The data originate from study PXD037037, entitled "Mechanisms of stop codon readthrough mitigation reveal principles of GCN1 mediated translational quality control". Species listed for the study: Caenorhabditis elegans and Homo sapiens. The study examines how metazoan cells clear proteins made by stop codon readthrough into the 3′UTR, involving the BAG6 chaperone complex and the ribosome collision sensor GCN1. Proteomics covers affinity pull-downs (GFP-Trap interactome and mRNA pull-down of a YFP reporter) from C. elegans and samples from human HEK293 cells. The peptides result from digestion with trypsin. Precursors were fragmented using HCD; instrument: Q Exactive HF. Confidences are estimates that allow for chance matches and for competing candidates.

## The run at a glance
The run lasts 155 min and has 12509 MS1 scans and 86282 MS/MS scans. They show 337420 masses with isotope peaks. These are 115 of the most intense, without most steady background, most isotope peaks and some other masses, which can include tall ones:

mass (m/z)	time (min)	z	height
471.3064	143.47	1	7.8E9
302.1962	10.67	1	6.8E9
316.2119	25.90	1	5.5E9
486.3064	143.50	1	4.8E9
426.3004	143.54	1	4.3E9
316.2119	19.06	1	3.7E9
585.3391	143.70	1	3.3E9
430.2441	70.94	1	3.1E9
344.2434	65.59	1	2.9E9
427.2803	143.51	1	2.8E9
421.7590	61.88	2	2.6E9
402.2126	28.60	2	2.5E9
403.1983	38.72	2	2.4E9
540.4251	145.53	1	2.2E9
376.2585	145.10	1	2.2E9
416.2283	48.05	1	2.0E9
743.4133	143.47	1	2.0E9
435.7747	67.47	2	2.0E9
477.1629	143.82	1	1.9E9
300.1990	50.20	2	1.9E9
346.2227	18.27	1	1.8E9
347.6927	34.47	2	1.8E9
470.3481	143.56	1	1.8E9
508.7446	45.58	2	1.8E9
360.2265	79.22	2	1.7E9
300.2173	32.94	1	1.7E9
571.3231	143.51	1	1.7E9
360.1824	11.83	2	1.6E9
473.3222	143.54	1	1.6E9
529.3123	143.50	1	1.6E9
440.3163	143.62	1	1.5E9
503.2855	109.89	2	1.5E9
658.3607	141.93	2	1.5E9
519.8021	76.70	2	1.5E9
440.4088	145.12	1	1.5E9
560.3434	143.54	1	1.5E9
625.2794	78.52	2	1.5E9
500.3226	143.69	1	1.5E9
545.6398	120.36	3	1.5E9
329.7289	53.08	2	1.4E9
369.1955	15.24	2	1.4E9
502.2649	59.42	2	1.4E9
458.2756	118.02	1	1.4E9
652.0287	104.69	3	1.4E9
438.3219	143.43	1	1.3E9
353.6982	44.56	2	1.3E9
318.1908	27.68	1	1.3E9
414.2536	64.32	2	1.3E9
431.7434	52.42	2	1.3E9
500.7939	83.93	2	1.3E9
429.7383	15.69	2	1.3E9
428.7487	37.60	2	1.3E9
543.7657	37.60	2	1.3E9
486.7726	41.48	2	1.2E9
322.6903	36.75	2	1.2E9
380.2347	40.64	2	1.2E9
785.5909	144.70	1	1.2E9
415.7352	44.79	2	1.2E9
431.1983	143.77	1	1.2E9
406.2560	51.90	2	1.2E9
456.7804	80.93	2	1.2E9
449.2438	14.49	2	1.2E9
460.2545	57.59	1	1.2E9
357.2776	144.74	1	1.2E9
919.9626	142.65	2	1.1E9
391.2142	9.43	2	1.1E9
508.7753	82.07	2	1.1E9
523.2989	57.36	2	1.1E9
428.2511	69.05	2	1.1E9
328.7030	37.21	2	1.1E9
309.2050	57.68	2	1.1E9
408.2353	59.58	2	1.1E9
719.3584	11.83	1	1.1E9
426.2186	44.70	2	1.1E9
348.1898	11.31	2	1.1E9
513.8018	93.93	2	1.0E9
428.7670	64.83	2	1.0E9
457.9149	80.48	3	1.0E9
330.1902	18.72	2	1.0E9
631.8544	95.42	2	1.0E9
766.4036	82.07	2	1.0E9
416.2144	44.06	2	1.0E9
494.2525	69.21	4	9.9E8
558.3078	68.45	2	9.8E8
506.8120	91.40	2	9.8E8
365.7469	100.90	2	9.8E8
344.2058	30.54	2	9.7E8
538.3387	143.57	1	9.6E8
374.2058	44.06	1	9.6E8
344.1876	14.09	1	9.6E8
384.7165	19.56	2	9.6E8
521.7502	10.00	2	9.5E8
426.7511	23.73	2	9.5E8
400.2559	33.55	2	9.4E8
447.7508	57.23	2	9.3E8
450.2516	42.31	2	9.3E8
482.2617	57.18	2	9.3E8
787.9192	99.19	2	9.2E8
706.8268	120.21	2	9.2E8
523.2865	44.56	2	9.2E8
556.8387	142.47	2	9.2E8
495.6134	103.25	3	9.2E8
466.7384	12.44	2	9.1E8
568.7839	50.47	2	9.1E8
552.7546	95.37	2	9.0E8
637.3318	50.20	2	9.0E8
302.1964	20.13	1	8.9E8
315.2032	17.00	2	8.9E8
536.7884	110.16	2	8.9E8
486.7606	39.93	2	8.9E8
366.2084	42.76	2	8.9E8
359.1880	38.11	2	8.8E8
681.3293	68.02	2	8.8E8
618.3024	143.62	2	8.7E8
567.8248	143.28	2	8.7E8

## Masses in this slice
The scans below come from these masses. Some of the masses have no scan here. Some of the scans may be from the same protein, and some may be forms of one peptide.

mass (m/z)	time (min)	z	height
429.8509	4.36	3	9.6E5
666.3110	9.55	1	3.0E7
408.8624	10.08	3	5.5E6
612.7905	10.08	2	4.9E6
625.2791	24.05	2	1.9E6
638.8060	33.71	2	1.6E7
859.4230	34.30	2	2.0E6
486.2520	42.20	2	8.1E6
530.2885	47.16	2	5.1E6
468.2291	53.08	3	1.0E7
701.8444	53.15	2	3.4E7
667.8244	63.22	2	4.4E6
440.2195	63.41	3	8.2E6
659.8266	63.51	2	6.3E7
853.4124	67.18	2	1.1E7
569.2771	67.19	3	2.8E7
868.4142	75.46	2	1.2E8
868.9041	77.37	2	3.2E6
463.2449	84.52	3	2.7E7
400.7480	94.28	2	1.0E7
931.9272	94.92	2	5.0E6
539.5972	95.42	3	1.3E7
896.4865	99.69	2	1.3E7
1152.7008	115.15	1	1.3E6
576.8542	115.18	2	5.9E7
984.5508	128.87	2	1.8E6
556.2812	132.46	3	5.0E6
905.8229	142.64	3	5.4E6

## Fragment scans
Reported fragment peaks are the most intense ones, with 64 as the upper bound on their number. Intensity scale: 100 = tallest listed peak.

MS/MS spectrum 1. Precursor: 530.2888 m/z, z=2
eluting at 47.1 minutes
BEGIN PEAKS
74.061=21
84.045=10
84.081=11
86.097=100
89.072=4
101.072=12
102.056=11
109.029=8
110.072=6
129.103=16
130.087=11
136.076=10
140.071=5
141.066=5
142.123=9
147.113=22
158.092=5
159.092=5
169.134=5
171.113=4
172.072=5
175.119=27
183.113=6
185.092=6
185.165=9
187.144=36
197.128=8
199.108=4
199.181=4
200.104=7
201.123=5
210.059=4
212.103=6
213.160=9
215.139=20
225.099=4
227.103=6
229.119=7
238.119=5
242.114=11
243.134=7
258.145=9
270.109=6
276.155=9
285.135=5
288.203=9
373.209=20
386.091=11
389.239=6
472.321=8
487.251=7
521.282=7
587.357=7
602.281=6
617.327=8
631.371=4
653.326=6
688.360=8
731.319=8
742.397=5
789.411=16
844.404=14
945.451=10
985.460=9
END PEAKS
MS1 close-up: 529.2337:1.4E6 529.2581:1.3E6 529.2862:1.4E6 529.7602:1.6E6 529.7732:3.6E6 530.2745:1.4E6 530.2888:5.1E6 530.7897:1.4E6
Peptide: QTAQLEIEK - 95%
Fragment ions: 74.061 is immonium T, 84.045 is immonium E-H2O, 84.081 is immonium K-NH3, 86.097 is immonium L/I, 101.072 is a1, 102.056 is immonium E, 129.103 is y1-H2O, 130.087 is y1-NH3, 147.113 is y1, 212.103 is b2-H2O, 258.145 is y2-H2O, 276.155 is y2, 389.239 is y3, 521.282 is prec-H2O²⁺, 631.371 is y5, 653.326 is b6-H2O, 742.397 is y6-NH3

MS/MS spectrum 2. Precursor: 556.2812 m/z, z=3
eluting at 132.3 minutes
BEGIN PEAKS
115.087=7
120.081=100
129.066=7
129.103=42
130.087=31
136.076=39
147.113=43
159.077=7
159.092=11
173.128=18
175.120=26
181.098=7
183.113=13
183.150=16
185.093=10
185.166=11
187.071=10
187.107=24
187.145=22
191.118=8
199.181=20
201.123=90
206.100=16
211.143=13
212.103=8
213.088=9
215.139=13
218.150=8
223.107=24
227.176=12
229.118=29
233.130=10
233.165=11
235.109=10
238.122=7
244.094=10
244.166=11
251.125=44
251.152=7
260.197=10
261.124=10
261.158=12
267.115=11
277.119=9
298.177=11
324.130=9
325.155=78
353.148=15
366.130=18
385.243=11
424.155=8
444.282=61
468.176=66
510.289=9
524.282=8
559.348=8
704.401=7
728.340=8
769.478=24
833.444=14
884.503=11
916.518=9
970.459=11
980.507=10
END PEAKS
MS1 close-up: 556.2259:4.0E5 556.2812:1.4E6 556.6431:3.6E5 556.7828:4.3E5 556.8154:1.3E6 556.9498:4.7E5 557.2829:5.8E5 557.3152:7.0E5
Peptide: IFADHLELFQYDR - 50%; else IPEMWMGKSYPSLK - 10%; else another sequence or form - 40%
Fragment ions (best match): 120.081 is immonium F, 136.076 is immonium Y, 175.120 is y1, 233.165 is a2, 261.158 is b2, 728.340 is y5, 970.459 is y7

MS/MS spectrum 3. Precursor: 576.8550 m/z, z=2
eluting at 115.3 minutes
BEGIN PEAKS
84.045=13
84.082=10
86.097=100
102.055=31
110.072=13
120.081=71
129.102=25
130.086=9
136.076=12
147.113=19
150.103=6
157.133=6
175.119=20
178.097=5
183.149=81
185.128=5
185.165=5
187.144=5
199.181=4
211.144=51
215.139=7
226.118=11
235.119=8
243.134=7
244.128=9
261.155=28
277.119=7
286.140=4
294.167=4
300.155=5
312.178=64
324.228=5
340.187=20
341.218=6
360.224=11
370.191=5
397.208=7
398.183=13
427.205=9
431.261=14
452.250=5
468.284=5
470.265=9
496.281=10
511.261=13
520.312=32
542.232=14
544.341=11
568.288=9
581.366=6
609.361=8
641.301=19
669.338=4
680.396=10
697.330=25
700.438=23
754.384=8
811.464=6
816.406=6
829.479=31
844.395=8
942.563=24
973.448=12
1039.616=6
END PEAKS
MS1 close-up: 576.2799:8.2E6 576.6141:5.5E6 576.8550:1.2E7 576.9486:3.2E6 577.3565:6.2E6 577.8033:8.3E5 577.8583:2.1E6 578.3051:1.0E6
Peptide: IPLEGVLAVNK - 99%
Fragment ions: 84.045 is immonium E-H2O, 84.082 is immonium K-NH3, 86.097 is immonium L/I, 102.055 is immonium E, 129.102 is y1-H2O, 130.086 is y1-NH3, 147.113 is y1, 157.133 is int(LA-CO), 183.149 is a2, 185.128 is int(LA), 211.144 is b2, 215.139 is int(LE-CO), 243.134 is int(LE), 244.128 is y2-NH3, 261.155 is y2, 286.140 is int(EGV), 300.155 is int(LEG), 324.228 is b3, 340.187 is int(PLE), 341.218 is int(GVLA), 360.224 is y3, 397.208 is int(PLEG), 431.261 is y4, 496.281 is int(PLEGV), 520.312 is y10²⁺, 544.341 is y5, 581.366 is a6, 609.361 is b6, 700.438 is y7, 811.464 is y8-H2O, 829.479 is y8, 942.563 is y9, 1039.616 is y10

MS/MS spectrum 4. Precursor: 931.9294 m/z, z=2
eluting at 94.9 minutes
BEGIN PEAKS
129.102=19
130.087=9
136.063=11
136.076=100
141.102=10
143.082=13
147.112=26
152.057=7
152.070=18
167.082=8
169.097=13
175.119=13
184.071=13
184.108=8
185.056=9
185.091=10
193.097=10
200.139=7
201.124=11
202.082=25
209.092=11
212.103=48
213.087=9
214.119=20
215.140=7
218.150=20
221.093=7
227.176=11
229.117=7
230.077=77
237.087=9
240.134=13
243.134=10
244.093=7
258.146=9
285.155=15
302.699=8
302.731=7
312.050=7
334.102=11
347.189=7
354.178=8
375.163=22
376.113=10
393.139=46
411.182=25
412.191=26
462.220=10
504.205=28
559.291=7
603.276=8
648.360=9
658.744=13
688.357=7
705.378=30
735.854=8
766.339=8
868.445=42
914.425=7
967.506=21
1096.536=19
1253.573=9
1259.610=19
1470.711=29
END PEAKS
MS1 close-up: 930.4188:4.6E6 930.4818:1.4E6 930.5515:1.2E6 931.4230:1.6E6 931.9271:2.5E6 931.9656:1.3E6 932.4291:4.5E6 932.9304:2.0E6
Peptide: NDYPNYEVYGSTEIAK - 99%
Fragment ions: 129.102 is y1-H2O, 130.087 is y1-NH3, 136.076 is immonium Y, 147.112 is y1, 184.108 is int(PN-CO), 193.097 is int(YG-CO), 200.139 is y2-H2O, 201.124 is y2-NH3, 202.082 is a2, 212.103 is int(PN), 215.140 is int(EI-CO), 218.150 is y2, 221.093 is int(YG), 229.117 is int(EV), 230.077 is b2, 243.134 is int(EI), 375.163 is int(YPN), 376.113 is b3-NH3, 393.139 is b3, 504.205 is int(PNYE), 603.276 is int(PNYEV), 648.360 is y6, 688.357 is y7-NH3, 705.378 is y7, 735.854 is y13²⁺, 766.339 is int(PNYEVY), 868.445 is y8, 967.506 is y9, 1096.536 is y10, 1259.610 is y11, 1470.711 is y13

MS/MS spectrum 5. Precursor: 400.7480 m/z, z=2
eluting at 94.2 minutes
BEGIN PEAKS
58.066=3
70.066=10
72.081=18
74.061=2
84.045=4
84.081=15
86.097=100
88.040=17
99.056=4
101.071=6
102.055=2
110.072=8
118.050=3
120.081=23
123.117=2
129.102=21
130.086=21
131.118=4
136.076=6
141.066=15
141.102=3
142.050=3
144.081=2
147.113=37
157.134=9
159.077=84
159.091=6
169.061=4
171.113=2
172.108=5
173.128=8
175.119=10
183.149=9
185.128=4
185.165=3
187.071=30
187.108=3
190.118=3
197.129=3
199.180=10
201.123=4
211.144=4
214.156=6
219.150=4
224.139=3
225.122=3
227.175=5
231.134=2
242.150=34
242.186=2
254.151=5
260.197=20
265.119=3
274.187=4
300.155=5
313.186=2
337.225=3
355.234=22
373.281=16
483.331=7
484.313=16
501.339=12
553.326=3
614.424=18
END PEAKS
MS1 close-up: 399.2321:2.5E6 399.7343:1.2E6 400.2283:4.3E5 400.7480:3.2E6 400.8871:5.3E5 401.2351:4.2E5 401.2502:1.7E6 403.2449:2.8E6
Peptide: DAIQIIK - 50%; else DALQLLK - 35%; else another sequence or form - 15%
Fragment ions (best match): 84.045 is immonium Q-NH3, 84.081 is immonium K-NH3, 86.097 is immonium L/I, 88.040 is a1, 101.071 is immonium Q, 129.102 is y1-H2O, 130.086 is y1-NH3, 147.113 is y1, 157.134 is int(AI-CO), 159.077 is a2, 169.061 is b2-H2O, 185.128 is int(AI), 187.071 is b2, 199.180 is int(II-CO), 214.156 is int(IQ-CO), 227.175 is int(II), 242.150 is int(IQ), 242.186 is y2-H2O, 260.197 is y2, 300.155 is b3, 313.186 is int(AIQ), 355.234 is int(IQI), 373.281 is y3, 483.331 is y4-H2O, 484.313 is y4-NH3, 501.339 is y4, 614.424 is y5

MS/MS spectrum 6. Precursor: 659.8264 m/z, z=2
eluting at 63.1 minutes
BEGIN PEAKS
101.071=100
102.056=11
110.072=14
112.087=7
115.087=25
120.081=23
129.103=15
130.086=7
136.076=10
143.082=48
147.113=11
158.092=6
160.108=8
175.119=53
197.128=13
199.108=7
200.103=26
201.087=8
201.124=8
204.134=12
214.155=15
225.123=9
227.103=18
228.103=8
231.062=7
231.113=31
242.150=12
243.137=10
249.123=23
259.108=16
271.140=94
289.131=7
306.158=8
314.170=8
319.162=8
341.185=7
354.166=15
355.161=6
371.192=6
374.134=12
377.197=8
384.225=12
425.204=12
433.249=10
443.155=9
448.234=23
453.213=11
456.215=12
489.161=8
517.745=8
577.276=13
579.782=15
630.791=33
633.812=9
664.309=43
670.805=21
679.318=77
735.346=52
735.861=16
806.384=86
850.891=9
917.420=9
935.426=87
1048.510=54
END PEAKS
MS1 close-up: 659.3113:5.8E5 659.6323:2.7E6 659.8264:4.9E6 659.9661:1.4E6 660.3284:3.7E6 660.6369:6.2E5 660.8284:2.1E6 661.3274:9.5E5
Peptide: AAQLEAASEAAMR - 99%
Fragment ions: 101.071 is immonium Q, 102.056 is immonium E, 112.087 is immonium R-NH3, 115.087 is a2, 143.082 is b2, 158.092 is y1-NH3, 175.119 is y1, 200.103 is int(AQ), 201.087 is int(EA), 214.155 is int(QL-CO), 242.150 is int(QL), 271.140 is b3, 289.131 is y2-NH3, 306.158 is y2, 314.170 is int(LEA), 371.192 is int(QLE), 377.197 is y3, 384.225 is b4, 448.234 is y4, 577.276 is y5, 579.782 is y11-H2O²⁺, 664.309 is y6, 735.346 is y7, 806.384 is y8, 917.420 is y9-H2O, 935.426 is y9, 1048.510 is y10

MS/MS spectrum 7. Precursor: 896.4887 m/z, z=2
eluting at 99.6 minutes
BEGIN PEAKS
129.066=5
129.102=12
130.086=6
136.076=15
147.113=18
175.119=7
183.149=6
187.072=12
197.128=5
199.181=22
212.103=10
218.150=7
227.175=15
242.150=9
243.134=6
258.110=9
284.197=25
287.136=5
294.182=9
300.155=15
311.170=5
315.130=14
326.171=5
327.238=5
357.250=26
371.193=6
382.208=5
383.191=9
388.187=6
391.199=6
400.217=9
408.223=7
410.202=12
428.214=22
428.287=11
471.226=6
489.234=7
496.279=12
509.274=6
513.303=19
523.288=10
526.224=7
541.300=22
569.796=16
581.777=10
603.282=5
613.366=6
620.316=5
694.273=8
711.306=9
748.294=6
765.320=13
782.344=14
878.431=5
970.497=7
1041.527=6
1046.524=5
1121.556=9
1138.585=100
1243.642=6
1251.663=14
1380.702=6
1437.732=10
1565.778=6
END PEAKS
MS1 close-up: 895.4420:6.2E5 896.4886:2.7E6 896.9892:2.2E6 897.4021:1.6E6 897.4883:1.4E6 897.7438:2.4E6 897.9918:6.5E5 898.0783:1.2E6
Peptide: ILGAGELPANNENAAPIK - 99%
Fragment ions: 129.066 is int(GA), 129.102 is y1-H2O, 130.086 is y1-NH3, 147.113 is y1, 187.072 is int(GE), 199.181 is a2, 227.175 is b2, 242.150 is int(LGA), 243.134 is int(EL), 258.110 is int(AGE), 284.197 is b3, 300.155 is int(GEL), 315.130 is int(ENA), 357.250 is y3, 371.193 is int(AGEL), 428.287 is y4, 513.303 is a6, 523.288 is b6-H2O, 526.224 is int(PANNE), 541.300 is b6, 569.796 is y11²⁺, 613.366 is y6, 970.497 is y9, 1041.527 is y10, 1121.556 is y11-NH3, 1138.585 is y11, 1251.663 is y12, 1380.702 is y13, 1437.732 is y14, 1565.778 is y16

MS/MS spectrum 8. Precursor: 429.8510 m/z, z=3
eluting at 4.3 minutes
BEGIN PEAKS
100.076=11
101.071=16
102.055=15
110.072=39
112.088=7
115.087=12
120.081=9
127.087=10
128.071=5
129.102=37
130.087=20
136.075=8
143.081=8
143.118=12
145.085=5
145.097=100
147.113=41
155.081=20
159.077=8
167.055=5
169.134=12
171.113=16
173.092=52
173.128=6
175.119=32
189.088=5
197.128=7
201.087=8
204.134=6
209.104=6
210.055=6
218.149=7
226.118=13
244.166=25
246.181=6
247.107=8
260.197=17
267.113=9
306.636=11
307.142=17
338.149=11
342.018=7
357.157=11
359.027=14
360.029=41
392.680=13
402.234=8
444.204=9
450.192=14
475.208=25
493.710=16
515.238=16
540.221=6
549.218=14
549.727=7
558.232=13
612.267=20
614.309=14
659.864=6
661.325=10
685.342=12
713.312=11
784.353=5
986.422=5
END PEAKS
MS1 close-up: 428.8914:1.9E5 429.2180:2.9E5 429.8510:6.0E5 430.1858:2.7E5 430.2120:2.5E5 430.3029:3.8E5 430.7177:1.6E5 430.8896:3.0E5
Peptide: TAESDATHHM[Dioxidation]R - 90%
Fragment ions: 102.055 is immonium E, 110.072 is immonium H, 112.088 is immonium R-NH3, 145.097 is a2, 155.081 is b2-H2O, 173.092 is b2, 175.119 is y1, 201.087 is int(AE), 306.636 is y4²⁺, 338.149 is y2, 357.157 is y5²⁺, 392.680 is y6²⁺, 450.192 is y7²⁺, 475.208 is y3, 493.710 is y8²⁺, 558.232 is y9²⁺, 612.267 is y4, 713.312 is y5, 784.353 is y6, 986.422 is y8

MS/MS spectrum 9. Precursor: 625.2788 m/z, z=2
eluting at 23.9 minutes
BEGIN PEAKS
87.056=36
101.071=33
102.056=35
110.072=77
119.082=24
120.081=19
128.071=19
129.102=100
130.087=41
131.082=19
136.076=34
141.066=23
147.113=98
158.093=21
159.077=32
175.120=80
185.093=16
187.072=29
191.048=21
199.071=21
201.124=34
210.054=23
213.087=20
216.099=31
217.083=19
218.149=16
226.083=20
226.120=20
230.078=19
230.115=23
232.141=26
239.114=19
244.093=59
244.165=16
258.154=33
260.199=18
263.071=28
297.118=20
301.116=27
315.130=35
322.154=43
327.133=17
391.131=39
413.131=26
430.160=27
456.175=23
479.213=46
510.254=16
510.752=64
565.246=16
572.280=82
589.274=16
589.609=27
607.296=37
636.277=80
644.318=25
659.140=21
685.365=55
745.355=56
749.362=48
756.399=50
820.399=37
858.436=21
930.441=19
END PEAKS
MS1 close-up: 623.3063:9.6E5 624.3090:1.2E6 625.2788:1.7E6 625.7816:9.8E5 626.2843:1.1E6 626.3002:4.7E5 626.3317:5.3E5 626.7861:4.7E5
Peptide: ADNEAIAQDM[Oxidation]R - 99%
Fragment ions: 87.056 is immonium N, 101.071 is immonium Q, 102.056 is immonium E, 158.093 is y1-NH3, 159.077 is a2, 175.120 is y1, 187.072 is b2, 258.154 is y2-CH4SO, 297.118 is int(NEA-H2O), 301.116 is b3, 315.130 is int(NEA), 322.154 is y2, 391.131 is int(QDM[Oxidation]), 413.131 is b4-NH3, 430.160 is b4, 565.246 is y4, 572.280 is y5-CH4SO, 636.277 is y5, 685.365 is y6-CH4SO, 749.362 is y6, 756.399 is y7-CH4SO, 820.399 is y7

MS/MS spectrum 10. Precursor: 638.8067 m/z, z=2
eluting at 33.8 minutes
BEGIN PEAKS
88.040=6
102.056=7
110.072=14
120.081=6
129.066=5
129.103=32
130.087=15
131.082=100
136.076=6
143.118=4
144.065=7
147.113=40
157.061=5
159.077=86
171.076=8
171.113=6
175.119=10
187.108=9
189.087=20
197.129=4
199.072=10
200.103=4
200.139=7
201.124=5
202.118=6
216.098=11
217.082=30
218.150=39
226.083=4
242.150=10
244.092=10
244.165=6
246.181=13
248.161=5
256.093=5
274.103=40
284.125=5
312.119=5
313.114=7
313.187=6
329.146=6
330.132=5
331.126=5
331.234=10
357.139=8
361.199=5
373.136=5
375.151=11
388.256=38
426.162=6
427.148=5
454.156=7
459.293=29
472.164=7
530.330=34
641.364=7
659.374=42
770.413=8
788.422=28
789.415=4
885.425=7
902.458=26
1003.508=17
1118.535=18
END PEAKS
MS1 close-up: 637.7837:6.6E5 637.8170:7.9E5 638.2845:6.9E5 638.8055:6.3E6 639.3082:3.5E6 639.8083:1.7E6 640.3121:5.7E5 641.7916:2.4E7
Peptide: SADTNEEAAGLAK - 99%
Fragment ions: 88.040 is immonium D, 102.056 is immonium E, 129.066 is int(AG), 129.103 is y1-H2O, 130.087 is y1-NH3, 131.082 is a2, 143.118 is int(GL-CO), 147.113 is y1, 159.077 is b2, 171.113 is int(GL), 189.087 is int(DT-CO), 199.072 is int(DT-H2O), 200.103 is int(AAG), 200.139 is y2-H2O, 201.124 is y2-NH3, 216.098 is int(TN), 217.082 is int(DT), 218.150 is y2, 226.083 is int(NE-H2O), 242.150 is int(AGL), 244.092 is int(NE), 256.093 is b3-H2O, 274.103 is b3, 312.119 is int(EEA-H2O), 313.114 is int(DTN-H2O), 313.187 is int(AAGL), 329.146 is int(EAAG), 330.132 is int(EEA), 331.126 is int(DTN), 331.234 is y3, 357.139 is b4-H2O, 373.136 is int(NEE), 375.151 is b4, 388.256 is y4, 459.293 is y5, 472.164 is b5-NH3, 530.330 is y6, 641.364 is y7-H2O, 659.374 is y7, 788.422 is y8, 885.425 is y9-NH3, 902.458 is y9, 1003.508 is y10, 1118.535 is y11

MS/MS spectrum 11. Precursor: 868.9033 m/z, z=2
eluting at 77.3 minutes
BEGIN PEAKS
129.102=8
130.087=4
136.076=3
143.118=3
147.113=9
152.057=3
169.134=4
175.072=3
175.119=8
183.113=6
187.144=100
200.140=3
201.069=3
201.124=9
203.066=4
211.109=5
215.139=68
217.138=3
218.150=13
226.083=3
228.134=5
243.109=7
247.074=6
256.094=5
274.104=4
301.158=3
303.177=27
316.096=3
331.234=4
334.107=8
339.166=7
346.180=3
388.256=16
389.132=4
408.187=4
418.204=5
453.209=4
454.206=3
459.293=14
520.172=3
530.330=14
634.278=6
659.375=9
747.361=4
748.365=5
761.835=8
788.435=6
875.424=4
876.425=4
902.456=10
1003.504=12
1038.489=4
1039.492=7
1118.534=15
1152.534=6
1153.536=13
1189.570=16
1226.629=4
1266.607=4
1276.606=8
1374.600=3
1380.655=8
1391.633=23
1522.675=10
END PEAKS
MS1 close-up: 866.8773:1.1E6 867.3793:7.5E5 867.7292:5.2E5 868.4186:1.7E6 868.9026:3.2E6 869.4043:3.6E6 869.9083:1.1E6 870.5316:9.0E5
Against scan 10, this peptide measures about 460.19 Da heavier. Shared peaks include that scan's y3, y4, y5, y6, y7, y9, y10 and y11.
Peptide: TLMN[Deamidated]SADTNEEAAGLAK - 99%
Fragment ions: 129.102 is y1-H2O, 130.087 is y1-NH3, 147.113 is y1, 175.072 is int(N[Deamidated]S-CO), 187.144 is a2, 200.140 is y2-H2O, 201.124 is y2-NH3, 203.066 is int(N[Deamidated]S), 215.139 is b2, 218.150 is y2, 247.074 is int(MN[Deamidated]), 256.094 is int(N[Deamidated]SA-H2O), 274.104 is int(N[Deamidated]SA), 316.096 is int(MN[Deamidated]S-H2O), 331.234 is y3, 334.107 is int(MN[Deamidated]S), 346.180 is b3, 388.256 is y4, 389.132 is int(N[Deamidated]SAD), 459.293 is y5, 530.330 is y6, 659.375 is y7, 761.835 is y15²⁺, 902.456 is y9, 1003.504 is y10, 1118.534 is y11, 1189.570 is y12, 1276.606 is y13, 1374.600 is y14-NH3, 1391.633 is y14, 1522.675 is y15

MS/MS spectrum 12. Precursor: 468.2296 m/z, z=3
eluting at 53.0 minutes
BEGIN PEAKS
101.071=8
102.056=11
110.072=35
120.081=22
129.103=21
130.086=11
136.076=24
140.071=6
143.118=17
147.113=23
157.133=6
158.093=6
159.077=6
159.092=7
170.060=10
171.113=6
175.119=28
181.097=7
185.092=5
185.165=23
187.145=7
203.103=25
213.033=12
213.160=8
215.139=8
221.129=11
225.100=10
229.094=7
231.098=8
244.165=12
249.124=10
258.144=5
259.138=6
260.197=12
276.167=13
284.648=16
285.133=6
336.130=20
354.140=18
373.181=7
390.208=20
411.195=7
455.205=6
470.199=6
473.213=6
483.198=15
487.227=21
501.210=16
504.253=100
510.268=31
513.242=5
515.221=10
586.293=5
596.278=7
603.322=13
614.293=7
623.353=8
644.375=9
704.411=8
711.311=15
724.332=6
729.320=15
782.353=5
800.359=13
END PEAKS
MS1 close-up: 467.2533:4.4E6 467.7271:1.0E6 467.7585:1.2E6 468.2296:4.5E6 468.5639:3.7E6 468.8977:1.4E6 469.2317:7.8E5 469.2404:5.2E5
Peptide: ESHFIDAVNNTR - 99%
Fragment ions: 102.056 is a1, 110.072 is immonium H, 120.081 is immonium F, 143.118 is int(AV-CO), 158.093 is y1-NH3, 171.113 is int(AV), 175.119 is y1, 225.100 is int(SH), 229.094 is int(NN), 259.138 is y2-NH3, 276.167 is y2, 285.133 is int(HF), 336.130 is b3-H2O, 354.140 is b3, 373.181 is y3-NH3, 390.208 is y3, 473.213 is a4, 483.198 is b4-H2O, 487.227 is y4-NH3, 501.210 is b4, 504.253 is y4, 513.242 is int(HFID), 586.293 is y5-NH3, 596.278 is b5-H2O, 603.322 is y5, 614.293 is b5, 711.311 is b6-H2O, 729.320 is b6, 782.353 is b7-H2O, 800.359 is b7

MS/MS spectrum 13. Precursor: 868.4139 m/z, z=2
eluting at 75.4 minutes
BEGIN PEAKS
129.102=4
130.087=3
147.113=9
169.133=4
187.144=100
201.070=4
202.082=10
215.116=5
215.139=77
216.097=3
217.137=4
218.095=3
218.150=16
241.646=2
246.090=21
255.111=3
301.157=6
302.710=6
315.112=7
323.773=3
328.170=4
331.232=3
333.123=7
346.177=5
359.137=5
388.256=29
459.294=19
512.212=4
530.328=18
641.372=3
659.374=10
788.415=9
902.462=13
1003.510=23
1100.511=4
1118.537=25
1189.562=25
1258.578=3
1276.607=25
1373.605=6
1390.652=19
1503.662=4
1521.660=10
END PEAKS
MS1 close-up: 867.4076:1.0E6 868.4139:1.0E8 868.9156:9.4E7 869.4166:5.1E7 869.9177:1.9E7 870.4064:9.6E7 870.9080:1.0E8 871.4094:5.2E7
Relative to scan 11, the neutral mass is about 0.98 Da lighter. The peaks in common include scan 11's y5, y6, y7, y9, y10, y11, y12 and y13. Shifted by that mass: scan 11's y14 to 1390.652.
Peptide: TLMNSADTNEEAAGLAK - 99%
Fragment ions: 129.102 is y1-H2O, 130.087 is y1-NH3, 147.113 is y1, 187.144 is a2, 202.082 is int(NS), 215.139 is b2, 216.097 is int(TN), 218.095 is int(MN-CO), 218.150 is y2, 246.090 is int(MN), 315.112 is int(MNS-H2O), 328.170 is b3-H2O, 331.232 is y3, 333.123 is int(MNS), 346.177 is b3, 388.256 is y4, 459.294 is y5, 530.328 is y6, 641.372 is y7-H2O, 659.374 is y7, 788.415 is y8, 902.462 is y9, 1003.510 is y10, 1100.511 is y11-H2O, 1118.537 is y11, 1189.562 is y12, 1258.578 is y13-H2O, 1276.607 is y13, 1373.605 is y14-NH3, 1390.652 is y14, 1503.662 is y15-H2O, 1521.660 is y15

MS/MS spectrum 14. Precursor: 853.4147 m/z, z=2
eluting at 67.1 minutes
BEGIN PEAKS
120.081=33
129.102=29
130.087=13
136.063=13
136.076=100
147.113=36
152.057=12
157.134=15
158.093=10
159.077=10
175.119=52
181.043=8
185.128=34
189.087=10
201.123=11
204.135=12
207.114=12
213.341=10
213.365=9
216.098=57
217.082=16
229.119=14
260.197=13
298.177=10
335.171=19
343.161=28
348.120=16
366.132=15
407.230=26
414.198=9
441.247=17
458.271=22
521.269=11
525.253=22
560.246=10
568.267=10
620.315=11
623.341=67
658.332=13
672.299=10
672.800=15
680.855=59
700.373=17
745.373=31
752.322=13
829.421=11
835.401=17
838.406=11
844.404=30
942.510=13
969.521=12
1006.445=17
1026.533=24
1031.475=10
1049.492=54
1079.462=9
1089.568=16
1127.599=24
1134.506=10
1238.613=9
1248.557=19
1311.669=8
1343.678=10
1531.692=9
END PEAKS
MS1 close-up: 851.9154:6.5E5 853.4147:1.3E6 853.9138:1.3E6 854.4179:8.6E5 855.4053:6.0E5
Peptide: SEEDRFLEQNPSVR - 99%
Fragment ions: 120.081 is immonium F, 158.093 is y1-NH3, 175.119 is y1, 189.087 is a2, 217.082 is b2, 441.247 is y4-NH3, 458.271 is y4, 623.341 is y10²⁺, 680.855 is y11²⁺, 700.373 is y6, 745.373 is y12²⁺, 829.421 is y7, 844.404 is prec-H2O²⁺, 942.510 is y8, 1006.445 is b8, 1089.568 is y9, 1134.506 is b9, 1248.557 is b10, 1343.678 is y11-NH3, 1531.692 is b13

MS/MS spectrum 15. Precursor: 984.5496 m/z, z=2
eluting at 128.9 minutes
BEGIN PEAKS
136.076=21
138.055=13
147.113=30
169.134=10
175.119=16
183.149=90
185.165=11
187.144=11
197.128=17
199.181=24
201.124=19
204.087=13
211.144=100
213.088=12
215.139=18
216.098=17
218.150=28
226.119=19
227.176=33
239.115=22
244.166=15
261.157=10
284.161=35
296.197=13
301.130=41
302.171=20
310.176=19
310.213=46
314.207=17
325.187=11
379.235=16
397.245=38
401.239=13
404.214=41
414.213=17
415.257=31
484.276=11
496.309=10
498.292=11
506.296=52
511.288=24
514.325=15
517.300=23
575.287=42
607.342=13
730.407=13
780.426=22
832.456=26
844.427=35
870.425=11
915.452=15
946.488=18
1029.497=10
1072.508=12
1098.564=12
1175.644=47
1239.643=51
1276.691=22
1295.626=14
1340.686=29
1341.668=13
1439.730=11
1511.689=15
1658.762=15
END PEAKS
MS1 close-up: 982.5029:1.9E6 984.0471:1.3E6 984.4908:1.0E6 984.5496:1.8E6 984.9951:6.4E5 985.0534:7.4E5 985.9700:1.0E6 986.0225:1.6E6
Peptide: LISTLVTPLNAPATPSM[Oxidation]PK selected as M+1 - 75%; else LISTLVTPLNAPATP[Oxidation]SMPK selected as M+1 - 10%; else LISTVLTPLNAPATPSM[Oxidation]PK selected as M+1 - 10%
Fragment ions (best match): 147.113 is y1, 199.181 is a2, 227.176 is b2, 244.166 is y2, 284.161 is int(IST-H2O), 296.197 is b3-H2O, 302.171 is int(IST), 314.207 is b3, 325.187 is int(PLN), 397.245 is b4-H2O, 401.239 is int(STLV), 415.257 is b4, 511.288 is y5-CH4SO, 575.287 is y5, 780.426 is y8-CH4SO, 844.427 is y8, 915.452 is y9, 1029.497 is y10, 1175.644 is y12-CH4SO, 1239.643 is y12, 1276.691 is y13-CH4SO, 1340.686 is y13

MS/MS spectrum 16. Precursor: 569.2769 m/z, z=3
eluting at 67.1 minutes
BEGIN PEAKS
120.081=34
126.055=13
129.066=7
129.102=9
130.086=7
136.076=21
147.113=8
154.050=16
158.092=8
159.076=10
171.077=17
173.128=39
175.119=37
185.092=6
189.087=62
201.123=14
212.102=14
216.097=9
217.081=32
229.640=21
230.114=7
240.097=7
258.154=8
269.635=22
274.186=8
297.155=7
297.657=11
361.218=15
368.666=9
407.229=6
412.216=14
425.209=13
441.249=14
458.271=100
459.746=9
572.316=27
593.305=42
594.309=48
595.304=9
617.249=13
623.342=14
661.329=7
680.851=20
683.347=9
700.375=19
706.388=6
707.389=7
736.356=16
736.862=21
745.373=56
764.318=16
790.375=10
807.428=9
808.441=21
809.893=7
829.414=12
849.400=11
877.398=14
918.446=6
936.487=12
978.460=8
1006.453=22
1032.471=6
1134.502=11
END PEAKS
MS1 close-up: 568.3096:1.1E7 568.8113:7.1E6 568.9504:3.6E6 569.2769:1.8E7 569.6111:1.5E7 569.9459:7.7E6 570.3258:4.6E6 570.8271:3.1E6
Same neutral mass as scan 14, in a different charge state and at about the same time. Shared peaks include that scan's b9, y1, y4, y6, y7, y10²⁺, y11²⁺ and y12²⁺.
Peptide: SEEDRFLEQNPSVR - 99%
Fragment ions: 120.081 is immonium F, 158.092 is y1-NH3, 175.119 is y1, 185.092 is int(PS), 189.087 is a2, 212.102 is int(NP), 217.081 is b2, 229.640 is y4²⁺, 274.186 is y2, 361.218 is y3, 441.249 is y4-NH3, 458.271 is y4, 572.316 is y5, 617.249 is b5, 623.342 is y10²⁺, 680.851 is y11²⁺, 683.347 is y6-NH3, 700.375 is y6, 736.356 is y12-H2O²⁺, 736.862 is y12-NH3²⁺, 745.373 is y12²⁺, 764.318 is b6, 809.893 is y13²⁺, 829.414 is y7, 877.398 is b7, 1006.453 is b8, 1134.502 is b9

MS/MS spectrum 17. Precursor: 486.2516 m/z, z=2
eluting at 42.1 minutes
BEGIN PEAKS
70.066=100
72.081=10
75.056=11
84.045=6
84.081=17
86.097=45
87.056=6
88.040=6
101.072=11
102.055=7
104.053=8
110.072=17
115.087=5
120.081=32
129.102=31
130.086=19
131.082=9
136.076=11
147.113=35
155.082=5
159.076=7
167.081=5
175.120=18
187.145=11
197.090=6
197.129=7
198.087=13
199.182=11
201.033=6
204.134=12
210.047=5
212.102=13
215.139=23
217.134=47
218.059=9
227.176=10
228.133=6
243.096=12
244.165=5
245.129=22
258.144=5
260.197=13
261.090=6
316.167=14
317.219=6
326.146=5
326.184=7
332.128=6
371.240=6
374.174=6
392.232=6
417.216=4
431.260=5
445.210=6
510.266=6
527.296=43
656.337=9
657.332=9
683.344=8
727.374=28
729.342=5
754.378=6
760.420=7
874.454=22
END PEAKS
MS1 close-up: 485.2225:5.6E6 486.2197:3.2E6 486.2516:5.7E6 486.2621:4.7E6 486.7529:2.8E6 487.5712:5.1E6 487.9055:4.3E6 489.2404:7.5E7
Peptide: PFAEPSPAR - 99%
Fragment ions: 70.066 is immonium P, 84.045 is immonium E-H2O, 102.055 is immonium E, 120.081 is immonium F, 175.120 is y1, 217.134 is a2, 245.129 is b2, 316.167 is b3, 326.184 is y3-NH3, 417.216 is a4, 445.210 is b4, 510.266 is y5-NH3, 527.296 is y5, 656.337 is y6, 727.374 is y7

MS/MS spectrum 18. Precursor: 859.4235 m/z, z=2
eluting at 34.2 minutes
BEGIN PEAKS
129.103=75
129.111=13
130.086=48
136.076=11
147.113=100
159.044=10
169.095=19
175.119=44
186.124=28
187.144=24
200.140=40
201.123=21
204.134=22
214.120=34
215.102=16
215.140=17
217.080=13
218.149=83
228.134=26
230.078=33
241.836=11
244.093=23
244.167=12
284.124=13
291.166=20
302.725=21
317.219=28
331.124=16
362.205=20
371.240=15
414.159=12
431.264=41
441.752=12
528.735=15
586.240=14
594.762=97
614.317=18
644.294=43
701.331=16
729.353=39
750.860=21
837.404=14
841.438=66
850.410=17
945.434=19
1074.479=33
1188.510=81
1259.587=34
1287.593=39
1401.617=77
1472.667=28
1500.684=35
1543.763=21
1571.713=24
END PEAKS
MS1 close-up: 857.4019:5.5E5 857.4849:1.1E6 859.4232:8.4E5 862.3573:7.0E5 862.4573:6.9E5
Peptide: TIRDQDESENVNVAK - 99%
Fragment ions: 129.103 is y1-H2O, 130.086 is y1-NH3, 147.113 is y1, 186.124 is int(NV-CO), 187.144 is a2, 200.140 is y2-H2O, 201.123 is y2-NH3, 214.120 is int(NV), 215.140 is b2, 217.080 is int(ES), 218.149 is y2, 244.093 is int(DQ), 317.219 is y3, 331.124 is int(SEN), 371.240 is b3, 431.264 is y4, 528.735 is b9-H2O²⁺, 586.240 is b10-NH3²⁺, 594.762 is b10²⁺, 614.317 is b5, 644.294 is b11²⁺, 729.353 is b6, 750.860 is b13²⁺, 850.410 is prec-H2O²⁺, 945.434 is b8, 1074.479 is b9, 1188.510 is b10, 1259.587 is a11, 1287.593 is b11, 1401.617 is b12, 1500.684 is b13, 1571.713 is b14

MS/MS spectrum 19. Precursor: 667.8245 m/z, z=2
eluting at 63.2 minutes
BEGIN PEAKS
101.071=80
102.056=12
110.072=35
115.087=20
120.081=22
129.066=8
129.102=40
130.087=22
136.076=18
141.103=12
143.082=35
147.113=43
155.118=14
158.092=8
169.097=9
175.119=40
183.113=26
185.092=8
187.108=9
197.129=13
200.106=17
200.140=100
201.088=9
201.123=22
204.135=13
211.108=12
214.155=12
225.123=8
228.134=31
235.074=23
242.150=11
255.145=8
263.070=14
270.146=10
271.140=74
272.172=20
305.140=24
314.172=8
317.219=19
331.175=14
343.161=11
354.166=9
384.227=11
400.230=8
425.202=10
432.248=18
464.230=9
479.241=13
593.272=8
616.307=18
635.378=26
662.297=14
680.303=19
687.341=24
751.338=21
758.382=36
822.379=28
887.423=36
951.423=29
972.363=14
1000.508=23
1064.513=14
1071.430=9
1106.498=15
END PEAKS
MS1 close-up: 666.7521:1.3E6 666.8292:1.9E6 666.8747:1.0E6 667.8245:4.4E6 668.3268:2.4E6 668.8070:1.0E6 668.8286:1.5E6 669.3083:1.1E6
Against scan 6, the neutral mass is about 16.00 Da heavier. Recurring here: that scan's b2, b3, b4 and y1. Shifted by that mass: scan 6's y4 to 464.230, y5 to 593.272, y6 to 680.303, y7 to 751.338, y8 to 822.379.
Peptide: AAQLEAASEAAM[Oxidation]R - 99%
Fragment ions: 101.071 is immonium Q, 102.056 is immonium E, 115.087 is a2, 143.082 is b2, 158.092 is y1-NH3, 175.119 is y1, 271.140 is b3, 314.172 is int(LEA), 384.227 is b4, 400.230 is y4-CH4SO, 464.230 is y4, 593.272 is y5, 616.307 is y6-CH4SO, 662.297 is y6-H2O, 680.303 is y6, 687.341 is y7-CH4SO, 751.338 is y7, 758.382 is y8-CH4SO, 822.379 is y8, 887.423 is y9-CH4SO, 951.423 is y9, 1000.508 is y10-CH4SO, 1064.513 is y10

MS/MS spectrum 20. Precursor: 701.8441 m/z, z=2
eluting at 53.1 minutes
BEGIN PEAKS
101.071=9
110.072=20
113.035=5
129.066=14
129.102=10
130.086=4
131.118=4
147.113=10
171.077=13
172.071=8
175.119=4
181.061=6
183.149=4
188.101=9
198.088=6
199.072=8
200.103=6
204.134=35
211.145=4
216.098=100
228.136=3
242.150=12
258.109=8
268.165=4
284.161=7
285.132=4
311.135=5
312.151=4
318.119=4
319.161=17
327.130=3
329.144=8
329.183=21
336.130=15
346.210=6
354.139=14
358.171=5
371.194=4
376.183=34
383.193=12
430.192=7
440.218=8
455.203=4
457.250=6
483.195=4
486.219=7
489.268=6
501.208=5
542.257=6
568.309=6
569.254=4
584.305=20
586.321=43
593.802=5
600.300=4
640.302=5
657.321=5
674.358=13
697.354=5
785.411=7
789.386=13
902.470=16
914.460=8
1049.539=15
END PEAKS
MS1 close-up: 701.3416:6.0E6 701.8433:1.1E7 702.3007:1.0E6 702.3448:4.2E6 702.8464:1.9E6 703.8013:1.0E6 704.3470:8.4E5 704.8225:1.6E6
The same neutral mass as scan 12, at another charge and at about the same time. The peaks in common include scan 12's b3, b4 and y1.
Peptide: ESHFIDAVNNTR - 99%
Fragment ions: 110.072 is immonium H, 175.119 is y1, 199.072 is b2-H2O, 336.130 is b3-H2O, 354.139 is b3, 483.195 is b4-H2O, 501.208 is b4, 593.802 is y10²⁺, 674.358 is y6, 789.386 is y7, 902.470 is y8, 1049.539 is y9

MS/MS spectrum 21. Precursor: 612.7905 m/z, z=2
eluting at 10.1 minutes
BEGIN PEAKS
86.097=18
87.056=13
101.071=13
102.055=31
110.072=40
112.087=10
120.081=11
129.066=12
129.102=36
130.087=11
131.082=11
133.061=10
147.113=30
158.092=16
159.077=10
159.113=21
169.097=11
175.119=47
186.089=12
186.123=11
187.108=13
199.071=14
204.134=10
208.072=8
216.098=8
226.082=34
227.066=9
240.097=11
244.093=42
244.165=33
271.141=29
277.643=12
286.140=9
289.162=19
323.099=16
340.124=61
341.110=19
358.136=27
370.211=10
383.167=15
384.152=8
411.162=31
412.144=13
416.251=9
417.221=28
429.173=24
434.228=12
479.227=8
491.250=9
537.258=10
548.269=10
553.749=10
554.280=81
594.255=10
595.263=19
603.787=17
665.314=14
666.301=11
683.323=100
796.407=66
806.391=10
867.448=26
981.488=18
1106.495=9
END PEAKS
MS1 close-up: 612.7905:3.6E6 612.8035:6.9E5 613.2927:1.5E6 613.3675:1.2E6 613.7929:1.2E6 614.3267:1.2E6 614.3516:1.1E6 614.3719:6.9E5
Peptide: ENNAIEHQNR - 99%
Fragment ions: 86.097 is immonium L/I, 87.056 is immonium N, 101.071 is immonium Q, 102.055 is a1, 110.072 is immonium H, 112.087 is immonium R-NH3, 158.092 is y1-NH3, 175.119 is y1, 186.089 is int(NA), 216.098 is a2, 226.082 is b2-H2O, 227.066 is b2-NH3, 244.093 is b2, 289.162 is y2, 340.124 is b3-H2O, 341.110 is b3-NH3, 358.136 is b3, 411.162 is b4-H2O, 412.144 is b4-NH3, 417.221 is y3, 429.173 is b4, 434.228 is y7²⁺, 491.250 is y8²⁺, 537.258 is y4-NH3, 548.269 is y9²⁺, 554.280 is y4, 603.787 is prec-H2O²⁺, 665.314 is y5-H2O, 666.301 is y5-NH3, 683.323 is y5, 796.407 is y6, 867.448 is y7, 981.488 is y8

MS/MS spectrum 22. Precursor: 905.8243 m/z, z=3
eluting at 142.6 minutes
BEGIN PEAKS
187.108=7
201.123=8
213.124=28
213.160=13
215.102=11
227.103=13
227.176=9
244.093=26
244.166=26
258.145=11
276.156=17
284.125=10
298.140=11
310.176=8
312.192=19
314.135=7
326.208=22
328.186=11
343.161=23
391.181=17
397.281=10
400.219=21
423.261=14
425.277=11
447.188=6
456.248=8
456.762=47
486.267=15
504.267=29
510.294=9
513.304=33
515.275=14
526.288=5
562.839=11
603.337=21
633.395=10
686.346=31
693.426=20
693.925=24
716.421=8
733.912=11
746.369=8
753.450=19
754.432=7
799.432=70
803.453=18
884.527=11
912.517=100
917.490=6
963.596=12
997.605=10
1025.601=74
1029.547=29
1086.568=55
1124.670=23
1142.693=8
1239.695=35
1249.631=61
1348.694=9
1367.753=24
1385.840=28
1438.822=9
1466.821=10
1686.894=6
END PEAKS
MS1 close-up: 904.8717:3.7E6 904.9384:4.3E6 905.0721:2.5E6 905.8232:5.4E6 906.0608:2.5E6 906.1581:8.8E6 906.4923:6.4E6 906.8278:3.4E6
Peptide: RLTDAELLLVDQVYGPESLVLDEK - 99%
Fragment ions: 187.108 is int(VD-CO), 201.123 is int(SL), 213.160 is int(LV), 215.102 is int(VD), 227.103 is int(PE), 227.176 is int(LL), 244.093 is int(DQ), 258.145 is y2-H2O, 276.156 is y2, 284.125 is int(GPE), 314.135 is int(PES), 328.186 is int(LVD), 343.161 is int(VDQ), 391.181 is y3, 400.219 is b7²⁺, 447.188 is int(YGPE), 456.248 is int(LVDQ), 456.762 is b8²⁺, 486.267 is b4, 504.267 is y4, 513.304 is b9²⁺, 515.275 is y9²⁺, 526.288 is int(PESLV), 562.839 is b10²⁺, 603.337 is y5, 686.346 is b6, 716.421 is y6, 733.912 is b13²⁺, 799.432 is b7, 803.453 is y7, 884.527 is a8, 912.517 is b8, 997.605 is a9, 1025.601 is b9, 1029.547 is y9, 1086.568 is y10, 1124.670 is b10, 1239.695 is b11, 1249.631 is y11, 1348.694 is y12, 1367.753 is b12, 1438.822 is a13, 1466.821 is b13, 1686.894 is b15

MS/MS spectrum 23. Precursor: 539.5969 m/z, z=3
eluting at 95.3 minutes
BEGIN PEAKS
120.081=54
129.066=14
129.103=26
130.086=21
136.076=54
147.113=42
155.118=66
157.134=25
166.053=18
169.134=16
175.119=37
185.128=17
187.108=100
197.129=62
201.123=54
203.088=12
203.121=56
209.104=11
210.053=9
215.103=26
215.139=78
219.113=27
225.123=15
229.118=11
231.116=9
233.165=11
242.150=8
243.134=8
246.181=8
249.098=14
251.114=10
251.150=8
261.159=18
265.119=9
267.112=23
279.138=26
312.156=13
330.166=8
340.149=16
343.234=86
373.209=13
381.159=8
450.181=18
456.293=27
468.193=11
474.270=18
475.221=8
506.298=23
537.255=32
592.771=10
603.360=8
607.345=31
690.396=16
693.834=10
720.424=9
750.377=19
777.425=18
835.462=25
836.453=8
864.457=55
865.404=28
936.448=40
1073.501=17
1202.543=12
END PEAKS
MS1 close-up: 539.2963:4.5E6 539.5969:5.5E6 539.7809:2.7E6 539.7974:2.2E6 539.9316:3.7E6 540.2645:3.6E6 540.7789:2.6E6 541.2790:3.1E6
Peptide: VMAIEHADFEGIER - 99%
Fragment ions: 120.081 is immonium F, 175.119 is y1, 203.121 is a2, 231.116 is b2, 474.270 is y4, 537.255 is y9²⁺, 592.771 is y10-H2O²⁺, 693.834 is y12²⁺, 750.377 is y6, 865.404 is y7, 936.448 is y8, 1073.501 is y9, 1202.543 is y10

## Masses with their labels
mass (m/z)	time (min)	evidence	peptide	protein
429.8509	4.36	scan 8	TAESDATHHM[Dioxidation]R	4D656
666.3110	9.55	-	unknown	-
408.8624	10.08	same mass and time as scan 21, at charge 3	ENNAIEHQNR	pals-26
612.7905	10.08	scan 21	ENNAIEHQNR	pals-26
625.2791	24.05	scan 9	ADNEAIAQDM[Oxidation]R	pals-26
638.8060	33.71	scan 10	SADTNEEAAGLAK	4D656
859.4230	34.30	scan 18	TIRDQDESENVNVAK	pals-26
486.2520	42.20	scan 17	PFAEPSPAR	fut-8
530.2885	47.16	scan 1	QTAQLEIEK	pals-26
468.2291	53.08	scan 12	ESHFIDAVNNTR	pals-26
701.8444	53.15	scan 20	ESHFIDAVNNTR	pals-26
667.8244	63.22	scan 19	AAQLEAASEAAM[Oxidation]R	4D656
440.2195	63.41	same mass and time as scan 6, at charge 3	AAQLEAASEAAMR	4D656
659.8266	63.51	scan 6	AAQLEAASEAAMR	4D656
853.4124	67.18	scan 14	SEEDRFLEQNPSVR	Strictosidine synthase conserved region domain-containing protein (Q22437)
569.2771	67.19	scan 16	SEEDRFLEQNPSVR	Strictosidine synthase conserved region domain-containing protein (Q22437)
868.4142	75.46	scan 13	TLMNSADTNEEAAGLAK	4D656
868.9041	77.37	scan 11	TLMN[Deamidated]SADTNEEAAGLAK	4D656
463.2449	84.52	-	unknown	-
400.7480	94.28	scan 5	DAIQIIK (I or L uncertain)	cct-2
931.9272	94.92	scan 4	NDYPNYEVYGSTEIAK	fut-8
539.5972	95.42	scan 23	VMAIEHADFEGIER	cct-2
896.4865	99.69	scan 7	ILGAGELPANNENAAPIK	Strictosidine synthase conserved region domain-containing protein (Q22437)
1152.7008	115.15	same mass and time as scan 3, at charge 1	IPLEGVLAVNK	Strictosidine synthase conserved region domain-containing protein (Q22437)
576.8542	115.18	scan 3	IPLEGVLAVNK	Strictosidine synthase conserved region domain-containing protein (Q22437)
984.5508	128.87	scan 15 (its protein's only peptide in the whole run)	LISTLVTPLNAPATPSM[Oxidation]PK selected as M+1 (site uncertain)	3-hydroxyacyl-CoA dehydrogenase NAD binding domain-containing protein (Q19660) (rests on one peptide)
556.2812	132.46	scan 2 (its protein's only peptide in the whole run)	IFADHLELFQYDR (uncertain)	F19C6.5, if the peptide is right (rests on one peptide)
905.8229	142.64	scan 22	RLTDAELLLVDQVYGPESLVLDEK	Strictosidine synthase conserved region domain-containing protein (Q22437)

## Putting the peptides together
- Scans 1, 9, 12, 18, 20 and 21: 5 peptides of Protein containing ALS2cr12 (ALS2CR12) signature (pals-26, Q17466). These scans cover residues 8-18, 190-208, 233-244 and 300-314 of its 431 residues.
- Scans 3, 7, 14, 16 and 22: 4 peptides of Strictosidine synthase conserved region domain-containing protein (CELE_T12G3.4, Q22437). These scans cover residues 86-120, 204-221 and 358-371 of its 447 residues.
- Scans 4 and 17: 2 peptides of Alpha-(1,6)-fucosyltransferase (fut-8, G5EFE7). These scans cover residues 264-272 and 406-421 of its 559 residues.
- Scans 5 and 23: 2 peptides of T-complex protein 1 subunit beta (cct-2, P47207). These scans cover residues 191-197 and 303-316 of its 529 residues.
- Scans 6, 8, 10, 11, 13 and 19: 4 peptides of Endoplasmic reticulum transmembrane protein (4D656, G5EBI0). These scans cover residues 83-93, 124-136 and 147-163 of its 213 residues.